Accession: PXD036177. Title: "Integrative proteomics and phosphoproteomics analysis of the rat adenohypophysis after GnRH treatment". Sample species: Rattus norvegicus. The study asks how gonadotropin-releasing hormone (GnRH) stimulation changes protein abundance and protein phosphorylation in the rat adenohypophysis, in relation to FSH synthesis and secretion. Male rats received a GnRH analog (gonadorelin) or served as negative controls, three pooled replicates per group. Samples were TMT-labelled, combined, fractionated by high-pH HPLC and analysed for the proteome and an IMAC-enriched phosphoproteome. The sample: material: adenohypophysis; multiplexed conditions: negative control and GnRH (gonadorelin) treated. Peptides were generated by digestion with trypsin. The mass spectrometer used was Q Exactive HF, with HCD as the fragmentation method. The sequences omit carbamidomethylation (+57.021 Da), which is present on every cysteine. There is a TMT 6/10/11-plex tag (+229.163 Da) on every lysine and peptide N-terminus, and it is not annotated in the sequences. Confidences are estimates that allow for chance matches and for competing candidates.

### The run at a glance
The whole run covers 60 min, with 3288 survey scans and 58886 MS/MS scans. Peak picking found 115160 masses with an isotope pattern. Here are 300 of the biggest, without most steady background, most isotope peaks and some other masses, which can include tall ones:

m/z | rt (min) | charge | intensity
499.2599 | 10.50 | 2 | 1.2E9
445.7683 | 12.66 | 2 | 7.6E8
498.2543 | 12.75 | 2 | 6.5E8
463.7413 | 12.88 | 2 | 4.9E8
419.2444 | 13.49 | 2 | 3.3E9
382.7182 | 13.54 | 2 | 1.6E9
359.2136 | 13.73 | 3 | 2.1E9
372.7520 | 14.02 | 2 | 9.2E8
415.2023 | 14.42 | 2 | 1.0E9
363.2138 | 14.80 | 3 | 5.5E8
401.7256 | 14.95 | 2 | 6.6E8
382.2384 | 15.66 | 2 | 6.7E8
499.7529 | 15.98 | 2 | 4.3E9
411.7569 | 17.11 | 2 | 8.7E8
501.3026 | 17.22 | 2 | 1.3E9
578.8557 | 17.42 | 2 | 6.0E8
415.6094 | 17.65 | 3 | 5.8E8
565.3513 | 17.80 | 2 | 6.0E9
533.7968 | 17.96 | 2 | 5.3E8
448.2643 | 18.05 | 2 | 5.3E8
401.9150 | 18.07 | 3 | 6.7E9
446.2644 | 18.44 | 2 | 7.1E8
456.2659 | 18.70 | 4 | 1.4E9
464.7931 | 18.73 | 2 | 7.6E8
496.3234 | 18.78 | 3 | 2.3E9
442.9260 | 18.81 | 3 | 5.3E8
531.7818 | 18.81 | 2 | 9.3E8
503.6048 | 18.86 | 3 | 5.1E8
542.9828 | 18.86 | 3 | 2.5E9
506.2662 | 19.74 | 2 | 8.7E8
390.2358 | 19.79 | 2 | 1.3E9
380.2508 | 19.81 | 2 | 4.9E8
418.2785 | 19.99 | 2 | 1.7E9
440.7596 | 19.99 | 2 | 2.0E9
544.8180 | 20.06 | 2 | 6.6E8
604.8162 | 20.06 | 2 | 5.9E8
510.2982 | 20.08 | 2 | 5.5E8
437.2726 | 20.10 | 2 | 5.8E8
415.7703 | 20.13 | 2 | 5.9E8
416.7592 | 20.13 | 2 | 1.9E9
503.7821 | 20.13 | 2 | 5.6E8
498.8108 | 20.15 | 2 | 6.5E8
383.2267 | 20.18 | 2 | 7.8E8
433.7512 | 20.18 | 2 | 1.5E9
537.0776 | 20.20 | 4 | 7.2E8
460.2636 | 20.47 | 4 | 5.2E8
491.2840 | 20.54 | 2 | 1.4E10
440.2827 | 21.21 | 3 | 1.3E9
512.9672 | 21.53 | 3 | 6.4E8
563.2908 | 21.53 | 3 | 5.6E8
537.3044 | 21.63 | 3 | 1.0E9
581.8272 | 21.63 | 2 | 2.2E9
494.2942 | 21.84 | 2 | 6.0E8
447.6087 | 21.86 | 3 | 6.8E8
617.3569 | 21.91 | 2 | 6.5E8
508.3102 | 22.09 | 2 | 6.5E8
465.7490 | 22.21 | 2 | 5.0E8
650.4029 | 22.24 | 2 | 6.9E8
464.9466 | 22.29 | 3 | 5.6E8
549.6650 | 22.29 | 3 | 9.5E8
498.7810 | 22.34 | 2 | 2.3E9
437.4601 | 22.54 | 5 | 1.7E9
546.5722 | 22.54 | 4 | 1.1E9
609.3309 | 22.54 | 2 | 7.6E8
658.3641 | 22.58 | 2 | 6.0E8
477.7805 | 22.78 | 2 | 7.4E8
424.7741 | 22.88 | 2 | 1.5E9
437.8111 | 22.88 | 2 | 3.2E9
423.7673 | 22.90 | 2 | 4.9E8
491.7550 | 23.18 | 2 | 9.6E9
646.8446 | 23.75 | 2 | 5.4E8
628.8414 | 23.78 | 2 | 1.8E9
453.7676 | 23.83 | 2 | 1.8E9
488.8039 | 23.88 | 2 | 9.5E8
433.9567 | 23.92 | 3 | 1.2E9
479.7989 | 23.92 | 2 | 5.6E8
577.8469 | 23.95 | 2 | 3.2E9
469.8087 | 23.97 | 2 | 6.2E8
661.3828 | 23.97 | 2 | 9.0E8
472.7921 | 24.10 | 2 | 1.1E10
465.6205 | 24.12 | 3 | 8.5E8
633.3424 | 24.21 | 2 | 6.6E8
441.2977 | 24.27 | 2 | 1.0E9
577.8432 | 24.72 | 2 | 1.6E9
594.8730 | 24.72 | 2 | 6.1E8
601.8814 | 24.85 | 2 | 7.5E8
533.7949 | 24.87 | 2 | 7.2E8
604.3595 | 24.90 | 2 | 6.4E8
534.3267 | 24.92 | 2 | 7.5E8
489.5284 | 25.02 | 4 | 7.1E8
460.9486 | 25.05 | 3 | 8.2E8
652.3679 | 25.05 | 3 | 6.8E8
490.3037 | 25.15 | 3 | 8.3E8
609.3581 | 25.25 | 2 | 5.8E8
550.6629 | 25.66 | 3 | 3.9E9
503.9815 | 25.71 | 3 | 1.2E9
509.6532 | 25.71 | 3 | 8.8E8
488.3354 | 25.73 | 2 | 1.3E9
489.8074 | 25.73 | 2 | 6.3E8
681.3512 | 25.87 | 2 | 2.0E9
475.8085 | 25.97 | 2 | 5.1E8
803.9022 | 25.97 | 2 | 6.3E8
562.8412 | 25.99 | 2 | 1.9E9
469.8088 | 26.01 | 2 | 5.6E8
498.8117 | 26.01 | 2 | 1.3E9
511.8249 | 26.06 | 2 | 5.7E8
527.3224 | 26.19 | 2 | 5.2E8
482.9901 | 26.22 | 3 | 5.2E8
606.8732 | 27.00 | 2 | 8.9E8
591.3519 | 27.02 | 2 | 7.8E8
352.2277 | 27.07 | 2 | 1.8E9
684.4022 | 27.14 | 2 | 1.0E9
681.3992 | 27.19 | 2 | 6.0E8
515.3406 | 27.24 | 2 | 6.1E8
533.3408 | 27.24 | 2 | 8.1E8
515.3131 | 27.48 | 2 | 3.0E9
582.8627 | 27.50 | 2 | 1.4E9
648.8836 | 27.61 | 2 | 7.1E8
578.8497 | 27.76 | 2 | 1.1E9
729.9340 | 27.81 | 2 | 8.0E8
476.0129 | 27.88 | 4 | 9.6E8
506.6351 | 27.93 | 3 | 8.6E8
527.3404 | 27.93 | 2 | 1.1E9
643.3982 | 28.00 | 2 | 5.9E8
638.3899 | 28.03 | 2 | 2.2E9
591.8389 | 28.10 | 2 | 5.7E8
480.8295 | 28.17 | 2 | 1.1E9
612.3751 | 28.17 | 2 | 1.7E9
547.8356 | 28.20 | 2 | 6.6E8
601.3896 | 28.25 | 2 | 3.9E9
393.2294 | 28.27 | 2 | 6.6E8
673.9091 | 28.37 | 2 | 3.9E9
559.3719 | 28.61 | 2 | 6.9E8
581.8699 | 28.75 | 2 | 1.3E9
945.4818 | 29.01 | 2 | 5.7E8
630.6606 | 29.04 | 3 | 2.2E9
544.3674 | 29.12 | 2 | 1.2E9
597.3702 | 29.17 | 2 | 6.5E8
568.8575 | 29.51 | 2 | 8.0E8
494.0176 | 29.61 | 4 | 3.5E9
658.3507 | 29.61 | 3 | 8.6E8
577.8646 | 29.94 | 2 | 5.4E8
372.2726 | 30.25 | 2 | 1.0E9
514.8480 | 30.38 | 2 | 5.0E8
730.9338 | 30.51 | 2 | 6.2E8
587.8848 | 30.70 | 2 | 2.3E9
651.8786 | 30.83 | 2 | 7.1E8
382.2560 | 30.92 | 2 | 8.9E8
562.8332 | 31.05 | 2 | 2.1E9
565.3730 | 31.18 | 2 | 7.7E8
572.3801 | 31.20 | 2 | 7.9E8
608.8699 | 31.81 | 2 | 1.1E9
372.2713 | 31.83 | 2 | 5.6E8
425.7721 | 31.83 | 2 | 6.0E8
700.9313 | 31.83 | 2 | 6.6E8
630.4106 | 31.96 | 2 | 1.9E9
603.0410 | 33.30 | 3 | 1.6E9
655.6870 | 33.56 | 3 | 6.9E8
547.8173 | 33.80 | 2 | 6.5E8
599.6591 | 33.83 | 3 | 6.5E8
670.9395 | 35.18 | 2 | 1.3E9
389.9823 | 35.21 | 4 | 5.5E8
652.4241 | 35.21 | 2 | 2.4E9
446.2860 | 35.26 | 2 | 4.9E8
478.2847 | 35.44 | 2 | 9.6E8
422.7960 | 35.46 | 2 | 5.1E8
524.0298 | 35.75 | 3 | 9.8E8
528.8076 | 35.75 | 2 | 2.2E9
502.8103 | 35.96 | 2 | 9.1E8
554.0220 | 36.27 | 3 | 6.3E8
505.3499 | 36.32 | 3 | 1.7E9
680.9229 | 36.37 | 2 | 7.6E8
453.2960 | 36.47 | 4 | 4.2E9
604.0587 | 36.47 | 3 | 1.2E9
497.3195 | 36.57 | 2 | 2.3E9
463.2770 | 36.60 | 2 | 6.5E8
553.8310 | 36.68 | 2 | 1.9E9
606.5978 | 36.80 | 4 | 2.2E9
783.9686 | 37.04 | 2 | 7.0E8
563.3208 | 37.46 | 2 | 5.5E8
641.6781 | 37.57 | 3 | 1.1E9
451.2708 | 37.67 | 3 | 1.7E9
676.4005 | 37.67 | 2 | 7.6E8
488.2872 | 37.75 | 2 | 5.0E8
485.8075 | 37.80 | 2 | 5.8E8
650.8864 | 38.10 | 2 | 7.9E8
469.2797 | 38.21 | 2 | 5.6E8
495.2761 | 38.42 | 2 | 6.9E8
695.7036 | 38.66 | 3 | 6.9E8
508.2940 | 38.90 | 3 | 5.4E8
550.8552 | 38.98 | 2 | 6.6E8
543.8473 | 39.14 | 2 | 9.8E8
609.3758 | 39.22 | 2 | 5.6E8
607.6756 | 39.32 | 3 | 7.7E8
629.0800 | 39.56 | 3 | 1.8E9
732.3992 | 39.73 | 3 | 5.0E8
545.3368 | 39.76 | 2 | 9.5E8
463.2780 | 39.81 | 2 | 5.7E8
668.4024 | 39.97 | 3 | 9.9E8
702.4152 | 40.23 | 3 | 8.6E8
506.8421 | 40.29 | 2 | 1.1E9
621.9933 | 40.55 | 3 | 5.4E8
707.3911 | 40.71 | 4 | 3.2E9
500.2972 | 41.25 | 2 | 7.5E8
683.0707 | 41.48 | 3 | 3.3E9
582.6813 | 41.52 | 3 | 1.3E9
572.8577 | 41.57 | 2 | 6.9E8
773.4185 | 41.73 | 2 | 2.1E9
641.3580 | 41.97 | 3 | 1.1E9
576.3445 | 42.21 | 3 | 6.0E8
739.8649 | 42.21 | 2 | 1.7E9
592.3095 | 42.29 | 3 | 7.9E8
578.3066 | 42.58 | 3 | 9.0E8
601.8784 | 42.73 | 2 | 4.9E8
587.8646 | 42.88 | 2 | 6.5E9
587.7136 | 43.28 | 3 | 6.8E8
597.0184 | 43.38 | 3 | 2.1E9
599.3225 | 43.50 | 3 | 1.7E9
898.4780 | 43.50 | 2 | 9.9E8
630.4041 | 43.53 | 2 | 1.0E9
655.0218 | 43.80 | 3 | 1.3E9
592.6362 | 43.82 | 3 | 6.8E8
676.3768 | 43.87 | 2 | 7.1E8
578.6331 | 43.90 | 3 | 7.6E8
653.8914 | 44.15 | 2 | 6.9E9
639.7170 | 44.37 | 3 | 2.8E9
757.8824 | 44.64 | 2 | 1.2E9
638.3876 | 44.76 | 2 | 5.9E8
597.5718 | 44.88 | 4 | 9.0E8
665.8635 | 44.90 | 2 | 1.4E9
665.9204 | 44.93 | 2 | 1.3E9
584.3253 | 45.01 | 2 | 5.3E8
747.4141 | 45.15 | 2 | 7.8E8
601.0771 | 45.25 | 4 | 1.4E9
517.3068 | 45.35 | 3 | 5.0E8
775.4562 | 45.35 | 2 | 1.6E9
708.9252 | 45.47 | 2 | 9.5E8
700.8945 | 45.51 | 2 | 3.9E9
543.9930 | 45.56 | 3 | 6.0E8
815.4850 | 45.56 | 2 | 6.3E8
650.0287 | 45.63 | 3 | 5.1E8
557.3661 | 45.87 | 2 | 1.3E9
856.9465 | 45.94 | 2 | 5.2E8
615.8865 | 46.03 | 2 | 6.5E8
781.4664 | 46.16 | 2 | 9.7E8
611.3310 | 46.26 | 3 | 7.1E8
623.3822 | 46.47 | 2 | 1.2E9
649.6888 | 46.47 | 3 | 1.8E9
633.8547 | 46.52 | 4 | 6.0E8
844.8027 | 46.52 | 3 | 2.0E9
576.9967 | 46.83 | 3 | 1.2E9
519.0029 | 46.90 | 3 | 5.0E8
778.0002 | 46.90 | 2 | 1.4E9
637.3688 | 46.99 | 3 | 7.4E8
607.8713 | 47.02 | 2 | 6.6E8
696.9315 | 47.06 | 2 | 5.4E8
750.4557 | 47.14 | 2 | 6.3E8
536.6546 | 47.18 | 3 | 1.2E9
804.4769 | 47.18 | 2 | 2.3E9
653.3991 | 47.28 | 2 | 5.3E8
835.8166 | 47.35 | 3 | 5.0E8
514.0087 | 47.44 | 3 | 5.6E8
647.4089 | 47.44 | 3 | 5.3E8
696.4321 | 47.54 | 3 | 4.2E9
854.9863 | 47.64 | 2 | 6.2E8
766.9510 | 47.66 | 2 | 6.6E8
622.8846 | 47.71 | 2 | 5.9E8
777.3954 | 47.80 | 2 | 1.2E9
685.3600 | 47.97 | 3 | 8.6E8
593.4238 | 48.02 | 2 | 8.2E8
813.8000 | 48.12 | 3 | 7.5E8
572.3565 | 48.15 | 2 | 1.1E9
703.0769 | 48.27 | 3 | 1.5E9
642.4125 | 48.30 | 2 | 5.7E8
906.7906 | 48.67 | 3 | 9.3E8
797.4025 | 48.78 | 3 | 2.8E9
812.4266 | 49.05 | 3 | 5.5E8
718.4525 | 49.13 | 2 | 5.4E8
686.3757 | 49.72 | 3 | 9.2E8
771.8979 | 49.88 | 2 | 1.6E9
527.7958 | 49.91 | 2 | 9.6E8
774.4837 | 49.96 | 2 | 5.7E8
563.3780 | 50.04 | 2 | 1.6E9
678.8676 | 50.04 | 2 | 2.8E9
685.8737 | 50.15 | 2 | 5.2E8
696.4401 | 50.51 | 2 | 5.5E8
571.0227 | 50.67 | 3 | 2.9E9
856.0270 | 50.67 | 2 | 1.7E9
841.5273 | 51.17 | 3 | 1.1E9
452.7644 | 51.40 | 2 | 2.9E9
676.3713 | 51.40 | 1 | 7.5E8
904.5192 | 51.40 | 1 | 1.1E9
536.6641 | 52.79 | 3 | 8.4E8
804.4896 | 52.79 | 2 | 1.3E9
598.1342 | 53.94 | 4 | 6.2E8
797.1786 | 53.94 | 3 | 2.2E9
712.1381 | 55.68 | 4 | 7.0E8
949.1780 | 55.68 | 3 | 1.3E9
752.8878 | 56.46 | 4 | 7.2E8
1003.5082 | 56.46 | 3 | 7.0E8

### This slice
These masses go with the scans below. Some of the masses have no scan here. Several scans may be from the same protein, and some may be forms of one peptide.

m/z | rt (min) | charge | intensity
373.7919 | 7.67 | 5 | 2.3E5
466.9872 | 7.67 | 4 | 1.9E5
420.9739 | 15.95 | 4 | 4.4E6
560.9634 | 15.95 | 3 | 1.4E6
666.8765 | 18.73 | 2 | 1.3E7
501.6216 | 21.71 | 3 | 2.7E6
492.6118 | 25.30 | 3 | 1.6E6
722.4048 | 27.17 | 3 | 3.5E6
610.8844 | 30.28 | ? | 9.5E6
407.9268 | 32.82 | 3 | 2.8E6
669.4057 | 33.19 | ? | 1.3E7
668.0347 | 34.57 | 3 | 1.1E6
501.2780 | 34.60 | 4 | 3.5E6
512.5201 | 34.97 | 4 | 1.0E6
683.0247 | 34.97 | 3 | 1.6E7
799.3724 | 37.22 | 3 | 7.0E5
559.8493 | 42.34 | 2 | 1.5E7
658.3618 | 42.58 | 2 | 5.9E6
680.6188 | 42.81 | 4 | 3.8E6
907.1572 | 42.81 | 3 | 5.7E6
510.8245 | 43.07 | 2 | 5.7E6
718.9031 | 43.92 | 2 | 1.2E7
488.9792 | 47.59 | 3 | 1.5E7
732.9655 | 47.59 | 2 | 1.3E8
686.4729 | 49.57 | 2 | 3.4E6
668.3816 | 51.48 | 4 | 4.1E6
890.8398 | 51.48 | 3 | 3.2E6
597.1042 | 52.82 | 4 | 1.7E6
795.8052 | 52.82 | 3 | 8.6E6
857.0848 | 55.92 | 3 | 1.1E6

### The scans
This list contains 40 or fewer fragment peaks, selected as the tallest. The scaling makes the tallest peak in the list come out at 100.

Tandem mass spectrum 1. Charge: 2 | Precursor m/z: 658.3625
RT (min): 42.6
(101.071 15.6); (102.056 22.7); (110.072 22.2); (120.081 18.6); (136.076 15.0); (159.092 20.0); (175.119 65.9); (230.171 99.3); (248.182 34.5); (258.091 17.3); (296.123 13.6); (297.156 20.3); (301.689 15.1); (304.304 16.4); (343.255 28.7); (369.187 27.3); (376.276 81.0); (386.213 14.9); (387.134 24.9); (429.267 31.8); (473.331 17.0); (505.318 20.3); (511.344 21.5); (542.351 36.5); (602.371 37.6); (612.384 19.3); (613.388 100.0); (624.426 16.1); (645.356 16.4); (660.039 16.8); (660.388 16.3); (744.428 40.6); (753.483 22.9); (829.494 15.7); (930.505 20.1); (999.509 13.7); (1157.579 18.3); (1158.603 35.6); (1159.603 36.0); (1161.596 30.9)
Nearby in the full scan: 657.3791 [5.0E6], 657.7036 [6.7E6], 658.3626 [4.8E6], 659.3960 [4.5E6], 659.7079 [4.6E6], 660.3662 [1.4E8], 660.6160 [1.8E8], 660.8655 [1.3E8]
Top hit: GWATVWPNR (0.99)
Ions assigned: y1 175.119, y3 386.213, b4 645.356, b5 744.428, b6 930.505, y3-17 369.187, Imm-W 159.092, cleaved tag 230.171

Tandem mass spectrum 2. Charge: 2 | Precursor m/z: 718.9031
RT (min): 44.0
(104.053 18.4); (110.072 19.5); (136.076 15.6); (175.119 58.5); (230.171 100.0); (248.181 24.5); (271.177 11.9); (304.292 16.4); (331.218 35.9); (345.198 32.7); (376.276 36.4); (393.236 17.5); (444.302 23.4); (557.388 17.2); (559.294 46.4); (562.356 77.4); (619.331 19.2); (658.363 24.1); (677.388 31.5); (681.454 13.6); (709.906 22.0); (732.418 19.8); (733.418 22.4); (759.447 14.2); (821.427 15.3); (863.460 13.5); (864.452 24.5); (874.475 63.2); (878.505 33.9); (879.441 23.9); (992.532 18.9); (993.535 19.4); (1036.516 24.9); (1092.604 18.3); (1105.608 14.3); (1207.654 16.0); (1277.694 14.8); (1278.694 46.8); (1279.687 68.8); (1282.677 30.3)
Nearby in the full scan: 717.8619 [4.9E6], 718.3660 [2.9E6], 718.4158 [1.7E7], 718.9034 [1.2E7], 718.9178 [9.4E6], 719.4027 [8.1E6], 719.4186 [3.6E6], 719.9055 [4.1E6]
Top hit: DVDVYSQILR (0.99)
Ions assigned: y1 175.119, y7 878.505, y8 993.535, y9 1092.604, b1 345.198, b3 559.294, b4 658.363, b5 821.427, b7 1036.516, y2-17 271.177, Imm-Y 136.076, cleaved tag 230.171
Likely interfering peptide: TILSDDWK [z=2] - y1 376.276, b2 444.302, b3 557.388, y2 562.356, y3 677.388, b5 759.447, b6 874.475, y5 879.441, y6 992.532, y7 1105.608

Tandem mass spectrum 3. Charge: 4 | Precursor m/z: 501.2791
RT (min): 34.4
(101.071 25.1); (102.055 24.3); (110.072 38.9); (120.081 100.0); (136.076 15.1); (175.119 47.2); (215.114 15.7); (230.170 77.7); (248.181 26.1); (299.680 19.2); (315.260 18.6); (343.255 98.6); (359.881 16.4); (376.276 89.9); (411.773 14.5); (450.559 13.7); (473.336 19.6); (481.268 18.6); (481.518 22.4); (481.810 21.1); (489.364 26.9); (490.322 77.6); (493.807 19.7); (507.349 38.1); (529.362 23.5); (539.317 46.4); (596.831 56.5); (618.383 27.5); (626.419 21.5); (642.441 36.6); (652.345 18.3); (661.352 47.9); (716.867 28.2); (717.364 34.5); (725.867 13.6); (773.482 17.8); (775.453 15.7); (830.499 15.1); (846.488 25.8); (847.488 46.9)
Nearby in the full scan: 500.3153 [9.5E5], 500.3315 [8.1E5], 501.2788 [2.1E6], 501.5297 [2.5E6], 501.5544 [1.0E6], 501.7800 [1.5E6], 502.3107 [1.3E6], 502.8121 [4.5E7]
Top hit: LFQEDNGM[+15.9949]PVHLK (0.99)
Ions assigned: y1 376.276, y2 489.364, y3 626.419, y5(2+) 411.773, b1 343.255, b2 490.322, b3 618.383, a1 315.260, Imm-Q 101.071, Imm-E 102.055, Imm-H 110.072, Imm-F 120.081, cleaved tag 230.170

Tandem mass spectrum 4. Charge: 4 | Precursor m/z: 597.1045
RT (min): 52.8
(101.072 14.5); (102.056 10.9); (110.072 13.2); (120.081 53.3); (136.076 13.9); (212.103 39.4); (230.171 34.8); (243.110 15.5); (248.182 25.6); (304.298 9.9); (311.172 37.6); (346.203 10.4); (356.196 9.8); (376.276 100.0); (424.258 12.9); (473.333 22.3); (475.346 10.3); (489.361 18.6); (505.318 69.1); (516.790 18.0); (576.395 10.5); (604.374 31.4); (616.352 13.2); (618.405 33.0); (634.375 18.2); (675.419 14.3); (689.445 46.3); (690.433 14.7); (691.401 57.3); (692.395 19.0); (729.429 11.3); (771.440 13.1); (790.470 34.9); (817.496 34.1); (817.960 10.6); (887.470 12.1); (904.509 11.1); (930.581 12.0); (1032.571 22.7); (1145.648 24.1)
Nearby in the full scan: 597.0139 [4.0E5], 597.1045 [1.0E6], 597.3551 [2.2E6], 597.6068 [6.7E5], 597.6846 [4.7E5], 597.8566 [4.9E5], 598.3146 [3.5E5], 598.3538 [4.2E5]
Top hit: LYQGVNQLPNVIQALEK (0.99)
Ions assigned: y1 376.276, y2 505.318, y3 618.405, y4 689.445, y5 817.496, y6 930.581, b3 634.375, b4 691.401, b5 790.470, b6 904.509, b7 1032.571, b8 1145.648, b6-17 887.470, internal PN 212.103, internal NQ 243.110, internal PNV 311.172, internal NQL 356.196, internal LPNV 424.258, Imm-Q 101.072, Imm-E 102.056, Imm-Y 136.076, cleaved tag 230.171

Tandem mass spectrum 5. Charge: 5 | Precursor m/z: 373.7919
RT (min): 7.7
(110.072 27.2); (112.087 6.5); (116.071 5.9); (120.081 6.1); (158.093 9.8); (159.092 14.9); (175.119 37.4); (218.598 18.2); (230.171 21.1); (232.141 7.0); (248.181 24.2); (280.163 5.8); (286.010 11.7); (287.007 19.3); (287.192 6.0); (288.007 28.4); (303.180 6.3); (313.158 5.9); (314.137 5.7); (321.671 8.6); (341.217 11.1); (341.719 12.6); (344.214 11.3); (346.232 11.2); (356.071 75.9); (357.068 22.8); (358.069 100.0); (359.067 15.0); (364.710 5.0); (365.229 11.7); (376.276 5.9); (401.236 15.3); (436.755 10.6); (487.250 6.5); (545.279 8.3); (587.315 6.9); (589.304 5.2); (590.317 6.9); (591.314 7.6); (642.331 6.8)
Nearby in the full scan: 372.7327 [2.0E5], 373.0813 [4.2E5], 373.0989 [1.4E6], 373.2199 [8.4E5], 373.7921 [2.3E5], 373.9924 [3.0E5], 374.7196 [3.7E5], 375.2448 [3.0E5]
Top hit: GGGWAPHHGHPGGQAGR (0.99)
Ions assigned: y1 175.119, y2 232.141, y3 303.180, y6 545.279, y7 642.331, y7(2+) 321.671, b1 287.192, b2 344.214, b3 401.236, b4 587.315, y1-17 158.093, y7-17(2+) 313.158, Imm-H 110.072, Imm-R-17 112.087, Imm-W 159.092, cleaved tag 230.171

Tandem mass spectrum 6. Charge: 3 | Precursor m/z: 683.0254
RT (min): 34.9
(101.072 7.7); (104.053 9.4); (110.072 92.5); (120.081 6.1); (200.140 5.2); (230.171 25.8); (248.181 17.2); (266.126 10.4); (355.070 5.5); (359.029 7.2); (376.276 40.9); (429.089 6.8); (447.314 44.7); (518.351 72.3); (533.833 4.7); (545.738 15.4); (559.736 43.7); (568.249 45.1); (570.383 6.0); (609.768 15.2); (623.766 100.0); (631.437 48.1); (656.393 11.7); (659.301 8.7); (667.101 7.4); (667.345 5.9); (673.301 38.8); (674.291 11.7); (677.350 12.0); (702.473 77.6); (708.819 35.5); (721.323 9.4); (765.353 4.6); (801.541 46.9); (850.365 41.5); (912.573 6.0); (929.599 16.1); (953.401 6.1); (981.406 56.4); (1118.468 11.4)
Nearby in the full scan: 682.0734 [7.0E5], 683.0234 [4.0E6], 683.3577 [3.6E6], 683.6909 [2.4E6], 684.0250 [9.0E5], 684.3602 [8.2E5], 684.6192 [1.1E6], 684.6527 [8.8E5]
Top hit: ACMEEMHQVAIAAK (0.99)
Ions assigned: y1 376.276, y2 447.314, y3 518.351, y4 631.437, y5 702.473, y6 801.541, y7 929.599, y8(2+) 533.833, b4 721.323, b5 850.365, b6 981.406, b7 1118.468, b7(2+) 559.736, b8(2+) 623.766, b9(2+) 673.301, b10(2+) 708.819, b11(2+) 765.353, y7-17 912.573, precursor-17(3+) 677.350, internal HQ 266.126, Imm-Q 101.072, Imm-M 104.053, Imm-H 110.072, cleaved tag 230.171

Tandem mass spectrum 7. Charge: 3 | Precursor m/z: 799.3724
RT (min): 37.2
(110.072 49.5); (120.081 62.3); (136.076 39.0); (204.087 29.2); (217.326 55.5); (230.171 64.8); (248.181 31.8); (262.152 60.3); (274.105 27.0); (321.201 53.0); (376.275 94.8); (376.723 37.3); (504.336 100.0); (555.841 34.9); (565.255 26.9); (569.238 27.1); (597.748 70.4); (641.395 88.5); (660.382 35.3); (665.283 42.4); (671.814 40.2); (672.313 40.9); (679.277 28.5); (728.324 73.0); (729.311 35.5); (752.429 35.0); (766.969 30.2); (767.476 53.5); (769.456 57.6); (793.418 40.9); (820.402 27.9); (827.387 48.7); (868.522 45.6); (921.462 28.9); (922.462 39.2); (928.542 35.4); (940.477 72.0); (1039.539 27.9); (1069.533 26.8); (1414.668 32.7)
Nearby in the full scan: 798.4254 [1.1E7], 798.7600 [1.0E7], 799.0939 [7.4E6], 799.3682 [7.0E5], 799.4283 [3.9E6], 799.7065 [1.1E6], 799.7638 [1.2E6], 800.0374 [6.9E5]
Top hit: HCFSCTDGYVLVYSTDSR (0.90)
Ions assigned: y2 262.152, y5 565.255, y6 728.324, y7 827.387, y8 940.477, y9 1039.539, b7(2+) 569.238, b8(2+) 597.748, b9(2+) 679.277, y8-18 922.462, internal TDG 274.105, Imm-H 110.072, Imm-F 120.081, Imm-Y 136.076, cleaved tag 230.171

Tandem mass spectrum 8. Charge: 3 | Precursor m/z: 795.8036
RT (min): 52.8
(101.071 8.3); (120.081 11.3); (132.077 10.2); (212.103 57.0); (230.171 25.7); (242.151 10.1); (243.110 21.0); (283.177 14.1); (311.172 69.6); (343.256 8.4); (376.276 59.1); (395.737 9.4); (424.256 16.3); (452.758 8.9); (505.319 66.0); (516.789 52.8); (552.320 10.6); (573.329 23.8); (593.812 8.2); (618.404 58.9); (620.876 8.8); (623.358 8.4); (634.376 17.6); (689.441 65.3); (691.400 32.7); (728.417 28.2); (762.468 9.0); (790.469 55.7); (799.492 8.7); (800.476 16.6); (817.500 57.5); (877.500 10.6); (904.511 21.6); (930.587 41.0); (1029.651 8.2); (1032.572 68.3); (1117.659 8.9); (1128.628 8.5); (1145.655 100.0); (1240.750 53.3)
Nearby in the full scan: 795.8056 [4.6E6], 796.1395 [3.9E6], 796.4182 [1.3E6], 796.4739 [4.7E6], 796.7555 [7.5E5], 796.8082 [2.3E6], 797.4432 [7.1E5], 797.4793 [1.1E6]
The same neutral mass as scan 4, in a different charge state and at about the same time. Recurring here: that scan's b7, b8, y1, y2, y3, y4, y5 and y6.
Top hit: LYQGVNQLPNVIQALEK (0.99)
Ions assigned: y1 376.276, y2 505.319, y3 618.404, y4 689.441, y5 817.500, y6 930.587, y7 1029.651, y9 1240.750, y9(2+) 620.876, b1 343.256, b3 634.376, b4 691.400, b5 790.469, b6 904.511, b7 1032.572, b8 1145.655, y5-18 799.492, y5-17 800.476, b8-17 1128.628, a5 762.468, a8 1117.659, internal PN 212.103, internal QL 242.151, internal NQ 243.110, internal PNV 311.172, internal LPNV 424.256, internal PNVIQ 552.320, Imm-Q 101.071, cleaved tag 230.171

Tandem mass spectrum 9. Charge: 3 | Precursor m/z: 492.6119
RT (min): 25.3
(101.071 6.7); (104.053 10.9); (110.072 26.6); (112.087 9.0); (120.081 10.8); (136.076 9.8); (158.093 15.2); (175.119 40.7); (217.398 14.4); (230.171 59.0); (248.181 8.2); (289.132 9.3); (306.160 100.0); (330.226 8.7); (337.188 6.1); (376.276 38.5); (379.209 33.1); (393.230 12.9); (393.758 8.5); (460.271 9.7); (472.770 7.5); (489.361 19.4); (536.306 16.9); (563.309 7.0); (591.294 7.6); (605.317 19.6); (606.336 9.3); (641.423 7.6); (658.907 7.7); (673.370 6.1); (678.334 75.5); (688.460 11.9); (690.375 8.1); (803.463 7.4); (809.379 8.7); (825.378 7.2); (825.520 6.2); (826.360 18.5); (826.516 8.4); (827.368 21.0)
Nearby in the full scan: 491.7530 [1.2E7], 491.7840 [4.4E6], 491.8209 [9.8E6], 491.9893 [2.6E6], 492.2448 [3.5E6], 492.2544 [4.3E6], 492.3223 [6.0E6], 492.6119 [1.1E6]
Top hit: ANFQLHCK (0.99)
Ions assigned: y1 376.276, y2 536.306, y3 673.370, y3(2+) 337.188, b4 690.375, b5 803.463, Imm-Q 101.071, Imm-H 110.072, Imm-F 120.081, cleaved tag 230.171

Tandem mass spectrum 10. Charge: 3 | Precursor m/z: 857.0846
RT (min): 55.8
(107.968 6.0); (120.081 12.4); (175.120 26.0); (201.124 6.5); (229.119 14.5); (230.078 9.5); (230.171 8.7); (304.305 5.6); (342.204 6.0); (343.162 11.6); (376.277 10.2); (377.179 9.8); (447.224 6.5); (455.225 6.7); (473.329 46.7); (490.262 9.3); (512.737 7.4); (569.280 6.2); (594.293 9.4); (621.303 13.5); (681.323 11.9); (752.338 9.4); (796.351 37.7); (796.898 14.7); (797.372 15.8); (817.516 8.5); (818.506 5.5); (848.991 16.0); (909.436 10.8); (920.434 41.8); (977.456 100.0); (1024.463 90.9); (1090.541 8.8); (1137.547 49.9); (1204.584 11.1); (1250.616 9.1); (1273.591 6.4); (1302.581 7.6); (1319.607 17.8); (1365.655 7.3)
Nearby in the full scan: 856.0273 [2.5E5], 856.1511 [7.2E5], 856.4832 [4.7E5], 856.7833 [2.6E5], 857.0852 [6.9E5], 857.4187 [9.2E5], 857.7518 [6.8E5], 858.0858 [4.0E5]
Top hit: GCFSDLDLIDNLGPAMMLSDR (0.99)
Ions assigned: y1 175.120, y3 377.179, y4 490.262, y5 621.303, y6 752.338, y8 920.434, y9 977.456, y10 1090.541, y11 1204.584, y12 1319.607, b2 447.224, b3 594.293, b4 681.323, b5 796.351, b6 909.436, b7 1024.463, b8 1137.547, b10 1365.655, y12-17 1302.581, internal LS 201.124, internal DL 229.119, internal DN 230.078, internal LDL 342.204, internal IDN 343.162, Imm-F 120.081, cleaved tag 230.171

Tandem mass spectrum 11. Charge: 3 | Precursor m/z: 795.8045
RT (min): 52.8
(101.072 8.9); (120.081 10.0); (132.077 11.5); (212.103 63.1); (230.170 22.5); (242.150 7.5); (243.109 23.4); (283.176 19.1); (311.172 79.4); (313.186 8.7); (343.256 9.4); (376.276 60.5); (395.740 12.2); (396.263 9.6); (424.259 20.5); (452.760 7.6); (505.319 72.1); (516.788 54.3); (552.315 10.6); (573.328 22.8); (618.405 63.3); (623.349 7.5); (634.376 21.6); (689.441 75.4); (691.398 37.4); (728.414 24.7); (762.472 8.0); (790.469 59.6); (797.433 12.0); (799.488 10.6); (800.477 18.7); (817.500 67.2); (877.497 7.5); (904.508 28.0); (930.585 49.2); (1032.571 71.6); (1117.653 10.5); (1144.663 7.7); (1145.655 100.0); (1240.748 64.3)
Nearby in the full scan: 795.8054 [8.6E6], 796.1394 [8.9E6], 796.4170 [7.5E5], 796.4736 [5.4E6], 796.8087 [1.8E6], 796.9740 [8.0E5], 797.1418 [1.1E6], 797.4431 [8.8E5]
The same precursor as scan 8 and at about the same time. Shared peaks include that scan's b8, y1, y2, y3, y4, y5, y6 and y9.
Top hit: LYQGVNQLPNVIQALEK (0.99)
Ions assigned: y1 376.276, y2 505.319, y3 618.405, y4 689.441, y5 817.500, y6 930.585, y9 1240.748, b1 343.256, b3 634.376, b4 691.398, b5 790.469, b6 904.508, b7 1032.571, b8 1145.655, y5-18 799.488, y5-17 800.477, a5 762.472, a8 1117.653, internal PN 212.103, internal QL 242.150, internal NQ 243.109, internal PNV 311.172, internal IQA 313.186, internal LPNV 424.259, internal PNVIQ 552.315, internal PNVIQA 623.349, Imm-Q 101.072, cleaved tag 230.170

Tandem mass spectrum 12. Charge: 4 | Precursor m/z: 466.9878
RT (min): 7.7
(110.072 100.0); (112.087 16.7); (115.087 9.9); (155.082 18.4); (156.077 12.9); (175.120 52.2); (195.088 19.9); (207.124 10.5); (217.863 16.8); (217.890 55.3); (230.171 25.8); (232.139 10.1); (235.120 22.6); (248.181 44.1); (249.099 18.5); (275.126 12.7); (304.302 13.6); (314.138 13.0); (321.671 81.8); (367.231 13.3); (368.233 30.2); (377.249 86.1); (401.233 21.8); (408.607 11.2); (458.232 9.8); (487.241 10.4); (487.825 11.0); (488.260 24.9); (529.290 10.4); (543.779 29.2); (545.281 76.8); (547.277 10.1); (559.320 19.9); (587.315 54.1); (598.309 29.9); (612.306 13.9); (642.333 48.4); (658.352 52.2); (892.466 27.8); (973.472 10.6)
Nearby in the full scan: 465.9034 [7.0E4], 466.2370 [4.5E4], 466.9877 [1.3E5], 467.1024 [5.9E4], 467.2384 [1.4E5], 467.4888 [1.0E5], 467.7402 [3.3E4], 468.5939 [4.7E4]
The same neutral mass as scan 5, in a different charge state and at about the same time. The peaks in common include scan 5's b3, b4, y1, y2, y6, y7 and y7(2+).
Top hit: GGGWAPHHGHPGGQAGR (0.99)
Ions assigned: y1 175.120, y2 232.139, y5 488.260, y6 545.281, y7 642.333, y7(2+) 321.671, y10 973.472, y10(2+) 487.241, b3 401.233, b4 587.315, b5 658.352, b7 892.466, b9(2+) 543.779, b10(2+) 612.306, a4 559.320, internal PG 155.082, internal HG 195.088, internal PH-28 207.124, internal PH 235.120, internal HH 275.126, Imm-H 110.072, Imm-R-17 112.087, cleaved tag 230.171

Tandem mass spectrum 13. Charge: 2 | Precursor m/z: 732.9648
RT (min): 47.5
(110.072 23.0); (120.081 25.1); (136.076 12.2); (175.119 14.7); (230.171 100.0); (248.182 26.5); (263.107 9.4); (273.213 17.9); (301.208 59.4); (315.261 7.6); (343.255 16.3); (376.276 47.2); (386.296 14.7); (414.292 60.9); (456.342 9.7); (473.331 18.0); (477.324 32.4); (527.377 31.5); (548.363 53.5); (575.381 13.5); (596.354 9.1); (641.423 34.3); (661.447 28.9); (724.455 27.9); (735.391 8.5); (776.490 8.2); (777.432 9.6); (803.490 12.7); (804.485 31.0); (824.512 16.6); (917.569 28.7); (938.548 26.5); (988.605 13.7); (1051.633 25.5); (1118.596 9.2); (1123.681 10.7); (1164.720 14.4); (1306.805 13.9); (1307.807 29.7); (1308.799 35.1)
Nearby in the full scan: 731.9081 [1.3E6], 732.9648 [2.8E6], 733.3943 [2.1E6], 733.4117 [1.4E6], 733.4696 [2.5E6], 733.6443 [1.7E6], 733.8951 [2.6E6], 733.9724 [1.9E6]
Top hit: AILNYIATK (0.99)
Ions assigned: y1 376.276, y2 477.324, y3 548.363, y4 661.447, y5 824.512, y6 938.548, y7 1051.633, y8 1164.720, b1 301.208, b2 414.292, b3 527.377, b4 641.423, b5 804.485, b6 917.569, b7 988.605, a1 273.213, a2 386.296, a5 776.490, precursor-17(2+) 724.455, Imm-Y 136.076, cleaved tag 230.171

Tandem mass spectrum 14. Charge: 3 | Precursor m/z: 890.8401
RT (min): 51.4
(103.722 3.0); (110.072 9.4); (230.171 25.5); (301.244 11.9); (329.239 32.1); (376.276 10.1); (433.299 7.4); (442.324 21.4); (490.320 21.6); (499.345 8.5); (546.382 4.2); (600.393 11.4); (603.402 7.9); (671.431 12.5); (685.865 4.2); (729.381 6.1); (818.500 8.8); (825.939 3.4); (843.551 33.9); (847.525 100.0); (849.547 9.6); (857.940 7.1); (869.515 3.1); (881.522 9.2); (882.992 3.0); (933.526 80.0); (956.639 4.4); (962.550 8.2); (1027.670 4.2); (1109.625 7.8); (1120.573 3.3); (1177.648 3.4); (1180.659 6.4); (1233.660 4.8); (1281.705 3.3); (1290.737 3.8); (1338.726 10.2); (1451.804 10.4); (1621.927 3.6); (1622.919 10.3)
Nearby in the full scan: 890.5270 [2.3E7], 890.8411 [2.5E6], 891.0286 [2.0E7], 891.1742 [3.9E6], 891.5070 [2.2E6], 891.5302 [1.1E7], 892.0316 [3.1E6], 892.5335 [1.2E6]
Top hit: M[+15.9949]LISSEDVLHSWAIPSLGLK (0.90)
Ions assigned: y1 376.276, y3 546.382, y6 843.551, y7 956.639, y8 1027.670, b8 1120.573, b9 1233.660, b10(2+) 685.865, b11(2+) 729.381, b13(2+) 857.940, Imm-H 110.072, cleaved tag 230.171
Likely interfering peptide: VLGTAFDPFLGGK [z=2] - y2 433.299, b2 442.324, y3 490.320, b3 499.345, b4 600.393, y4 603.402, b5 671.431, b6 818.500, y6 847.525, b7 933.526, y7 962.550, y8 1109.625, b9 1177.648, y9 1180.659, y10 1281.705, b10 1290.737, y11 1338.726, y12 1451.804

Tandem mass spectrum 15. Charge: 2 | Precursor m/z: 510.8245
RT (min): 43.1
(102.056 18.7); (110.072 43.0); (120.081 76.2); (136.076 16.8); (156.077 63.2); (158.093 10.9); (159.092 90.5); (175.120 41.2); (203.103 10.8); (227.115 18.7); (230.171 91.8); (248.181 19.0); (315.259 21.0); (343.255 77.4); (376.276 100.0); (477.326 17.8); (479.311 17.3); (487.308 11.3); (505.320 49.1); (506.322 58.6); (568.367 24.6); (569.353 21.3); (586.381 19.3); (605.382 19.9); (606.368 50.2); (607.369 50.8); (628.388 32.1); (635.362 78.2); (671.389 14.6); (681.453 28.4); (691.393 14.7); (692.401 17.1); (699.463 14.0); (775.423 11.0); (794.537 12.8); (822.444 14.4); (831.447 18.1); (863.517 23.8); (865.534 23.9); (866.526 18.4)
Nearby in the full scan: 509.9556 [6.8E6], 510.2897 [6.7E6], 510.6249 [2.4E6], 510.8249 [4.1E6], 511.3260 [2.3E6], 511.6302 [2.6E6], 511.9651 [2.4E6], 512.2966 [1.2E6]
Top hit: IGSVFLR (0.60) / VAVSLFR (0.05)
More than one peptide fits the precursor and some of the fragments.
Ions assigned for the first candidate: y1 175.120, b1 343.255, b3 487.308, b4 586.381, y1-17 158.093, b4-18 568.367, a1 315.259, Imm-F 120.081, cleaved tag 230.171

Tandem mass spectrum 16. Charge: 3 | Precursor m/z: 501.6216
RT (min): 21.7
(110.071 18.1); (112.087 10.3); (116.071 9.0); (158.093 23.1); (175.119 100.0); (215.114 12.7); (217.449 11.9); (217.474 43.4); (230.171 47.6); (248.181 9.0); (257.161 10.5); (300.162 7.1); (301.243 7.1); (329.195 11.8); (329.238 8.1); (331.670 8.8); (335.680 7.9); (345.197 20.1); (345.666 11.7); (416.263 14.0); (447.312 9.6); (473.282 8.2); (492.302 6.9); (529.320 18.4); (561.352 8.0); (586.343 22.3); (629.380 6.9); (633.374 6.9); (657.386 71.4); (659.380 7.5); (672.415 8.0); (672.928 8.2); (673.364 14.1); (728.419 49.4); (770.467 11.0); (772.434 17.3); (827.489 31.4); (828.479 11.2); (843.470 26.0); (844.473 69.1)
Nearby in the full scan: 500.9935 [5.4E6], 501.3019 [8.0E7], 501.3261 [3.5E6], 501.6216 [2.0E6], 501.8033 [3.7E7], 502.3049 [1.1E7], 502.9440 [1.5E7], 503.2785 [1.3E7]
Top hit: not identified

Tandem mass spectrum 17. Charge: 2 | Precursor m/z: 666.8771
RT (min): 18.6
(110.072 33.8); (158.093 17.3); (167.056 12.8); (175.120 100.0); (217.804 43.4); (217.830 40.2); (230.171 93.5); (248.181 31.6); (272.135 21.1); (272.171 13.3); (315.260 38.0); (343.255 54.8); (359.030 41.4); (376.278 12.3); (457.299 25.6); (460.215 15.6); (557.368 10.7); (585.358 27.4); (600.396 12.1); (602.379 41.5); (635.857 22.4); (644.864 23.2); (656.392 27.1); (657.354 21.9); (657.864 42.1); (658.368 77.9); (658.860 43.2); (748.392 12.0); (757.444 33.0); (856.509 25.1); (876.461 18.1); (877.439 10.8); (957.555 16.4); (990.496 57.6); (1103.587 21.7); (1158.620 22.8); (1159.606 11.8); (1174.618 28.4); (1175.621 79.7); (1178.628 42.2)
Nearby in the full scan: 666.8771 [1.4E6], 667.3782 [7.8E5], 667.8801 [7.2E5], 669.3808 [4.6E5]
Top hit: LNQATVTSNR (0.99)
Ions assigned: y1 175.120, y7 748.392, y8 876.461, y9 990.496, b1 343.255, b2 457.299, b3 585.358, b4 656.392, b5 757.444, b6 856.509, b7 957.555, b9 1158.620, y1-17 158.093, y2-17 272.135, y4-17 460.215, a1 315.260, a3 557.368, precursor-18(2+) 657.864, precursor-17(2+) 658.368, cleaved tag 230.171

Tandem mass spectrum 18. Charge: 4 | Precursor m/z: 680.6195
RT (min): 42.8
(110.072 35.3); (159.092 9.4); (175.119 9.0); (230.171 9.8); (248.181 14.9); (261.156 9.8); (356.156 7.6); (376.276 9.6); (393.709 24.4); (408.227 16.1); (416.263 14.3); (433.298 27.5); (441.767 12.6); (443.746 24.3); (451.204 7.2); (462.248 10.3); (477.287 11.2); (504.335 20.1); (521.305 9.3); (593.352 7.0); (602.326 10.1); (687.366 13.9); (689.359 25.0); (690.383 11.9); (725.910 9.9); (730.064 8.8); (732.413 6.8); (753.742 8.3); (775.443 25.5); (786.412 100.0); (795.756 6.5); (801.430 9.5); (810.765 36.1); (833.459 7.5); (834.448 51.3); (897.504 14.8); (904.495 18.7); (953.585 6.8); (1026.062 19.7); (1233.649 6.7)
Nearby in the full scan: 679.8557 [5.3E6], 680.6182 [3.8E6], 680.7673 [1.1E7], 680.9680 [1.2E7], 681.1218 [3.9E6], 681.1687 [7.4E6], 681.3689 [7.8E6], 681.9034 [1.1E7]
Top hit: SGVSTATAITDIPSGNLAGSGEAGK (0.90)
Ions assigned: y1 376.276, y2 433.298, y3 504.335, y7 834.448, y13(2+) 687.366, y15(2+) 801.430, b6 732.413, b7 833.459, b8 904.495, b11 1233.649, internal PSGN 356.156, cleaved tag 230.171

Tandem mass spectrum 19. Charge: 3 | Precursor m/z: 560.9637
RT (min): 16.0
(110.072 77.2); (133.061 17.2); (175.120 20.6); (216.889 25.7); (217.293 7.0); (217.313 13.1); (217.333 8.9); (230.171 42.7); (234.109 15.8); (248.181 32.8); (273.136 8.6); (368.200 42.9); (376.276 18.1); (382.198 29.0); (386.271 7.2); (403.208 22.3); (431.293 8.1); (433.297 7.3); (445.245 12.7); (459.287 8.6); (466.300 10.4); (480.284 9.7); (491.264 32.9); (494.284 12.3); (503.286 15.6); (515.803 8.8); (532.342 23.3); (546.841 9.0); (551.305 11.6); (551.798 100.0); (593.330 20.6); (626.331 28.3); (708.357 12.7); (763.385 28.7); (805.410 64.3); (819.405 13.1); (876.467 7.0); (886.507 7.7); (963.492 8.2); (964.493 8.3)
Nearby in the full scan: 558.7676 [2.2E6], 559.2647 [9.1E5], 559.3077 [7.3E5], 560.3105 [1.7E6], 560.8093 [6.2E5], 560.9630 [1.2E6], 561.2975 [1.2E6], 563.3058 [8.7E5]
Top hit: HVCHIPDCGK (0.99)
Ions assigned: y1 376.276, y2 433.297, y3 593.330, y4 708.357, y5 805.410, y5(2+) 403.208, b2 466.300, b3 626.331, b4 763.385, b4(2+) 382.198, b5 876.467, Imm-H 110.072, cleaved tag 230.171

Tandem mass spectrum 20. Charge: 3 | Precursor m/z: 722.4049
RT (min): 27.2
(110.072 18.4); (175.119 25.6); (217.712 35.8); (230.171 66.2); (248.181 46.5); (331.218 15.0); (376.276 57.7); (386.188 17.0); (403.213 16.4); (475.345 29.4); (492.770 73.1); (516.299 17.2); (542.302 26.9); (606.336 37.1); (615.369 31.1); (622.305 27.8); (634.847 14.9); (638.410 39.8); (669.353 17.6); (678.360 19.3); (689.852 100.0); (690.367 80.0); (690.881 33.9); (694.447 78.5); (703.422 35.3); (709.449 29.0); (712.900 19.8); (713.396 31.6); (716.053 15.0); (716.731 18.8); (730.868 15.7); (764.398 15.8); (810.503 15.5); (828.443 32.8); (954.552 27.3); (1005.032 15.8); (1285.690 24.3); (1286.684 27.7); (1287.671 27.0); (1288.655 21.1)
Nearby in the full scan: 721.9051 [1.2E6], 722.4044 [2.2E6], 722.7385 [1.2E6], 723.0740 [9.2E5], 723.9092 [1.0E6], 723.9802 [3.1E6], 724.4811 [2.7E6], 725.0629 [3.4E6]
Top hit: no peptide assigned

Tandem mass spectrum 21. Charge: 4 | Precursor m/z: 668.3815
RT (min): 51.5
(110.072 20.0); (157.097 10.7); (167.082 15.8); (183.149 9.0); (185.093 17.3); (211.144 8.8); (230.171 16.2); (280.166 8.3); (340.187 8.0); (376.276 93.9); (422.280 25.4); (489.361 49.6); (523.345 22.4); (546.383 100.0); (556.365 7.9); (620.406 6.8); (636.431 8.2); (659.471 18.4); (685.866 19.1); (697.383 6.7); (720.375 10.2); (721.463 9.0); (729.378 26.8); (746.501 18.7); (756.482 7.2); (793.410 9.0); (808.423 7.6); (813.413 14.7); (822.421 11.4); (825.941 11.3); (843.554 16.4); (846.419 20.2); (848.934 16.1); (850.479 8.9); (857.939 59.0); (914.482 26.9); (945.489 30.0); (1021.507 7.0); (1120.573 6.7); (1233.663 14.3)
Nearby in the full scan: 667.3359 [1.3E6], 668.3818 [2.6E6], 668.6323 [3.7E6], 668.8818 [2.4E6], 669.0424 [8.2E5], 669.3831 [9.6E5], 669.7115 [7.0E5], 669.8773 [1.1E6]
Same neutral mass as scan 14, at another charge and at about the same time. The peaks in common include scan 14's b8, b9, b10(2+), b11(2+), b13(2+), y1, y3 and y6.
Top hit: M[+15.9949]LISSEDVLHSWAIPSLGLK (0.99)
Ions assigned: y1 376.276, y2 489.361, y3 546.383, y4 659.471, y5 746.501, y6 843.554, y6(2+) 422.280, b7 1021.507, b8 1120.573, b9 1233.663, b10(2+) 685.866, b11(2+) 729.378, b12(2+) 822.421, b13(2+) 857.939, b14(2+) 914.482, b11-18(2+) 720.375, b12-18(2+) 813.413, b13-18(2+) 848.934, internal PS-28 157.097, internal PS-18 167.082, internal IP-28 183.149, internal PS 185.093, internal IP 211.144, Imm-H 110.072, cleaved tag 230.171

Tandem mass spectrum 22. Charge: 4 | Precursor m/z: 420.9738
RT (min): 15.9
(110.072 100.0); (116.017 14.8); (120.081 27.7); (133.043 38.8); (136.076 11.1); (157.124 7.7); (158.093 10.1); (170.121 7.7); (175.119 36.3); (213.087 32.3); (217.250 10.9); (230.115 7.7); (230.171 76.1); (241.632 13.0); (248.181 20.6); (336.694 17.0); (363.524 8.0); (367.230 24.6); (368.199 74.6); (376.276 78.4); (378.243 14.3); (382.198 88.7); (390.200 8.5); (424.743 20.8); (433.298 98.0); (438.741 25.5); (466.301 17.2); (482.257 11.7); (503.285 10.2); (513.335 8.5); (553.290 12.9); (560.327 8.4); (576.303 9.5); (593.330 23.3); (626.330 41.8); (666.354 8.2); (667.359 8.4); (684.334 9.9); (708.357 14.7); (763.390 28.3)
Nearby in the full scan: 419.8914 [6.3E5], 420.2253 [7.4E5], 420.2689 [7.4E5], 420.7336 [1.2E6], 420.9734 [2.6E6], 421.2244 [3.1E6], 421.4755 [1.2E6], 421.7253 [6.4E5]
Same neutral mass as scan 19, in a different charge state and at about the same time. The peaks in common include that scan's b2, b3, b4, b4(2+), y1, y2, y3 and y4.
Top hit: HVCHIPDCGK (0.99)
Ions assigned: y1 376.276, y2 433.298, y3 593.330, y4 708.357, b1 367.230, b2 466.301, b3 626.330, b4 763.390, b4(2+) 382.198, b5(2+) 438.741, b7(3+) 363.524, y3-17 576.303, internal PD 213.087, Imm-H 110.072, Imm-C(cam) 133.043, cleaved tag 230.171

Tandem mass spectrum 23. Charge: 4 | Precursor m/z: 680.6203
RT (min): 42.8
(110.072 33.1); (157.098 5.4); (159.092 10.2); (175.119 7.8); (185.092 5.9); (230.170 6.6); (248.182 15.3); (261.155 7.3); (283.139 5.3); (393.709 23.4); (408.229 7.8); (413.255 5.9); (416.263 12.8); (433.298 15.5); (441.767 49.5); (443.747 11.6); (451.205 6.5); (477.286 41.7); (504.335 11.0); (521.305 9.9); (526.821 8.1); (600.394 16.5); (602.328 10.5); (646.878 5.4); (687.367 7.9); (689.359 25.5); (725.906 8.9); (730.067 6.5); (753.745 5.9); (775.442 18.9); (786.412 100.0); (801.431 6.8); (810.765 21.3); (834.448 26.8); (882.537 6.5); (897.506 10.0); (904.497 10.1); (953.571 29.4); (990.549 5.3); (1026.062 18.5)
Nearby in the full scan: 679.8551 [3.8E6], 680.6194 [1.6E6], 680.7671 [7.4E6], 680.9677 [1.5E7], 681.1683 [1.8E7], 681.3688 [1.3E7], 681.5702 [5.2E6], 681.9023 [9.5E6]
Same precursor as scan 18 and at about the same time. Recurring here: scan 18's b8, y2, y3, y7 and y13(2+).
Top hit: SGVSTATAITDIPSGNLAGSGEAGK (0.90)
Ions assigned: y2 433.298, y3 504.335, y7 834.448, y13(2+) 687.367, b8 904.497, cleaved tag 230.170

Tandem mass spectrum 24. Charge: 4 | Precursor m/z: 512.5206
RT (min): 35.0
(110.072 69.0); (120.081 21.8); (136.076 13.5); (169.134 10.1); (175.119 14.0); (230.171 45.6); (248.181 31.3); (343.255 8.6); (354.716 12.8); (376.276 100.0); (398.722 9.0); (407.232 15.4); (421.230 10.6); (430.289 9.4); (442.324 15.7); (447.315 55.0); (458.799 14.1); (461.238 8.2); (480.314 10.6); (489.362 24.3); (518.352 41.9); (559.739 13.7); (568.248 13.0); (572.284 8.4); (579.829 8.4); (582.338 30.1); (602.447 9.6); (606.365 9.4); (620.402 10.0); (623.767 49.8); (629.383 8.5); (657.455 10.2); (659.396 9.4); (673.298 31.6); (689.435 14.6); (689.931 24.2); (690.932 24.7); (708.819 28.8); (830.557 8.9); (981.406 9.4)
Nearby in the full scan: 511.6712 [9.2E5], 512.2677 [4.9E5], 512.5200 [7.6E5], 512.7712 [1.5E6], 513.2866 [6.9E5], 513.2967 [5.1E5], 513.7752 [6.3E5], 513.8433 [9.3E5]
The same neutral mass as scan 6, in a different charge state and at about the same time. Recurring here: scan 6's b6, b7(2+), b8(2+), b9(2+), b10(2+), y1, y2 and y3.
Top hit: ACMEEMHQVAIAAK (0.99)
Ions assigned: y1 376.276, y2 447.315, y3 518.352, b2 461.238, b6 981.406, b7(2+) 559.739, b8(2+) 623.767, b9(2+) 673.298, b10(2+) 708.819, y2-17 430.289, Imm-H 110.072, cleaved tag 230.171

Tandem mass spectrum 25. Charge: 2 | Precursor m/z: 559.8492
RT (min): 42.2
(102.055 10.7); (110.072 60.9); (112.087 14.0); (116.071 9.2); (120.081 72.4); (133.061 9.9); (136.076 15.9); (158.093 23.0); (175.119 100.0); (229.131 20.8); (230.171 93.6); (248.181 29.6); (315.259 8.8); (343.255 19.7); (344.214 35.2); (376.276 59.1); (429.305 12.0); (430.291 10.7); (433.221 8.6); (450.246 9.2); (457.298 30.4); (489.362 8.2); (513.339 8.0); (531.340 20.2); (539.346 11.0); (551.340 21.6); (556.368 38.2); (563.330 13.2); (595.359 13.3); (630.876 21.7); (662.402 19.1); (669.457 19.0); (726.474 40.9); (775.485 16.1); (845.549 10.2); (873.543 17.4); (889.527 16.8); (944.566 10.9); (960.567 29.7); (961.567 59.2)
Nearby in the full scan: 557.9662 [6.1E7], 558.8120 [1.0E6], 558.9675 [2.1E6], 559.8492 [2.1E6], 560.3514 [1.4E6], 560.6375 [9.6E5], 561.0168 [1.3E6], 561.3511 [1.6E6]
Top hit: NIVIGFAR (0.99)
Ions assigned: y1 175.119, y4 450.246, y5 563.330, y6 662.402, y7 775.485, b1 344.214, b2 457.298, b3 556.368, b4 669.457, b5 726.474, b6 873.543, y1-17 158.093, y2-17 229.131, y4-17 433.221, b3-17 539.346, a2 429.305, a6 845.549, precursor-17(2+) 551.340, Imm-R-17 112.087, Imm-F 120.081, cleaved tag 230.171

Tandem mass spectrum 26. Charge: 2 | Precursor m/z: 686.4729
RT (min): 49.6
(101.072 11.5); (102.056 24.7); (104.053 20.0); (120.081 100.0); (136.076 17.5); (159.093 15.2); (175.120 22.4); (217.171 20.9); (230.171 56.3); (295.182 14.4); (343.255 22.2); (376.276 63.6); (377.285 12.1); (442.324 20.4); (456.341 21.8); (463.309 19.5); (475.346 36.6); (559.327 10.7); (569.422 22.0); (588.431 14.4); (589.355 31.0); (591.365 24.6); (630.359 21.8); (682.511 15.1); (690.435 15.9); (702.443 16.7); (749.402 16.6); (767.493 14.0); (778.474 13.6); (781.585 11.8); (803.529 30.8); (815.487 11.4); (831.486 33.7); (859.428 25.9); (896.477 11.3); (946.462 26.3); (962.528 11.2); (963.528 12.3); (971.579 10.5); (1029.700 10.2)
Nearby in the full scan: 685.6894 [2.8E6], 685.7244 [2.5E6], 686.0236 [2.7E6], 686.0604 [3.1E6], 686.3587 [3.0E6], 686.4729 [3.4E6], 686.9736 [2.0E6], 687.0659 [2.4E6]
Top hit: LLLLVQSK (0.99)
Ions assigned: y1 376.276, y2 463.309, y3 591.365, y4 690.435, y5 803.529, y7 1029.700, b1 343.255, b2 456.341, b3 569.422, b4 682.511, b5 781.585, Imm-Q 101.072, cleaved tag 230.171

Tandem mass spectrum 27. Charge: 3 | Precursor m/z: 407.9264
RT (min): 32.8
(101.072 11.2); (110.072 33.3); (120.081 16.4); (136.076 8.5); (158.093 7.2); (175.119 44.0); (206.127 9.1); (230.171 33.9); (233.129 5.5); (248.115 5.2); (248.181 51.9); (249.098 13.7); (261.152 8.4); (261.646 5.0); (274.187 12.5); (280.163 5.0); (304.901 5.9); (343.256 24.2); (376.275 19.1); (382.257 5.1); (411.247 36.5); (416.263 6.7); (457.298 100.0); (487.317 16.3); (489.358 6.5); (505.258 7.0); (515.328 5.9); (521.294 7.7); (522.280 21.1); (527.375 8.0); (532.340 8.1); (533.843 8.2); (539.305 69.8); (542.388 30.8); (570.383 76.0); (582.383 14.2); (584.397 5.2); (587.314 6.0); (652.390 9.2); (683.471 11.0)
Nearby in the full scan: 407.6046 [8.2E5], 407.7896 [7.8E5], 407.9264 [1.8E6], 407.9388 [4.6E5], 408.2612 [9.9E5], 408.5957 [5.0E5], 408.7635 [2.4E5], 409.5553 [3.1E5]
Top hit: LNLIQHVR (0.99)
Ions assigned: y1 175.119, y2 274.187, y3 411.247, y3(2+) 206.127, y4 539.305, y5 652.390, b1 343.256, b2 457.298, b3 570.383, b4 683.471, y1-17 158.093, y4-18 521.294, y4-17 522.280, y4-17(2+) 261.646, b7-18(2+) 515.328, a3 542.388, Imm-Q 101.072, Imm-H 110.072, cleaved tag 230.171

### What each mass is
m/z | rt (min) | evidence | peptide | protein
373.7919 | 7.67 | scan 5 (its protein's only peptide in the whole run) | GGGWAPHHGHPGGQAGR | Ahdc1 (rests on one peptide)
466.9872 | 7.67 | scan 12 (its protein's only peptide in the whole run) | GGGWAPHHGHPGGQAGR | Ahdc1 (rests on one peptide)
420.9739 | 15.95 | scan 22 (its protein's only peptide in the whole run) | HVCHIPDCGK | Sp2 (rests on one peptide)
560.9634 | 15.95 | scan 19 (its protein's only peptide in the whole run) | HVCHIPDCGK | Sp2 (rests on one peptide)
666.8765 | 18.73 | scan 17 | LNQATVTSNR | Mt-co2
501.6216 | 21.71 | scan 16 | not assigned | -
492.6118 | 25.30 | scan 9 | ANFQLHCK | Zfhx3
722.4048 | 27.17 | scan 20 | not assigned | -
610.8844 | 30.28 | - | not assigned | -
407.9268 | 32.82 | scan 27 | LNLIQHVR | Zfhx3
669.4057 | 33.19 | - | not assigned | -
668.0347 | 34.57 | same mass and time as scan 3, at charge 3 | LFQEDNGM[+15.9949]PVHLK | Cox7a2
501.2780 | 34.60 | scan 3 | LFQEDNGM[+15.9949]PVHLK | Cox7a2
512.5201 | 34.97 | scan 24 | ACMEEMHQVAIAAK | Nup85
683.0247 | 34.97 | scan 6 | ACMEEMHQVAIAAK | Nup85
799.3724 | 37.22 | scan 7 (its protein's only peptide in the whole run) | HCFSCTDGYVLVYSTDSR | Nkiras2 (rests on one peptide)
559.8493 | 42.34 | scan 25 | NIVIGFAR | Pccb
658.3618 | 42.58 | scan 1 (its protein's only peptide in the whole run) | GWATVWPNR | Mrpl18 (rests on one peptide)
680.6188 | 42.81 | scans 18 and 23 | SGVSTATAITDIPSGNLAGSGEAGK | Coro1b
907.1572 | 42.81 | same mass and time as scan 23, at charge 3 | SGVSTATAITDIPSGNLAGSGEAGK | Coro1b
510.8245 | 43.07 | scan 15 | IGSVFLR (uncertain) | -
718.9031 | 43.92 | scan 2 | DVDVYSQILR | Nup85
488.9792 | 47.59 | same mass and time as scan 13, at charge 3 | AILNYIATK | Gsta3 (or a close relative)
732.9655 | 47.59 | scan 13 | AILNYIATK | Gsta3 (or a close relative)
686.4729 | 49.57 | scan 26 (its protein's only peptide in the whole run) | LLLLVQSK | Nol3 (rests on one peptide)
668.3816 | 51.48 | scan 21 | M[+15.9949]LISSEDVLHSWAIPSLGLK | Mt-co2
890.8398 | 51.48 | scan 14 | M[+15.9949]LISSEDVLHSWAIPSLGLK | Mt-co2
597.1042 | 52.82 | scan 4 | LYQGVNQLPNVIQALEK | Msh2
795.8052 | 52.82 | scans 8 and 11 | LYQGVNQLPNVIQALEK | Msh2
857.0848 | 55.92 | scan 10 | GCFSDLDLIDNLGPAMMLSDR | Nup85

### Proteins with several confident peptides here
- Scans 2, 6, 10 and 24: 3 peptides of Nuclear pore complex protein Nup85 (Nup85, Q4QQS8). These scans cover residues 60-69, 111-124 and 514-534 of its 656 residues.
- Scans 9 and 27: 2 peptides of Zinc finger homeobox 3 (Zfhx3, A0ABK0L407). These scans cover residues 996-1003 and 1100-1107 of its 3730 residues.
- Scans 14, 17 and 21: 2 peptides of Cytochrome c oxidase subunit 2 (Mt-co2, Q5UAJ6). These scans cover residues 152-171 and 179-188 of its 227 residues.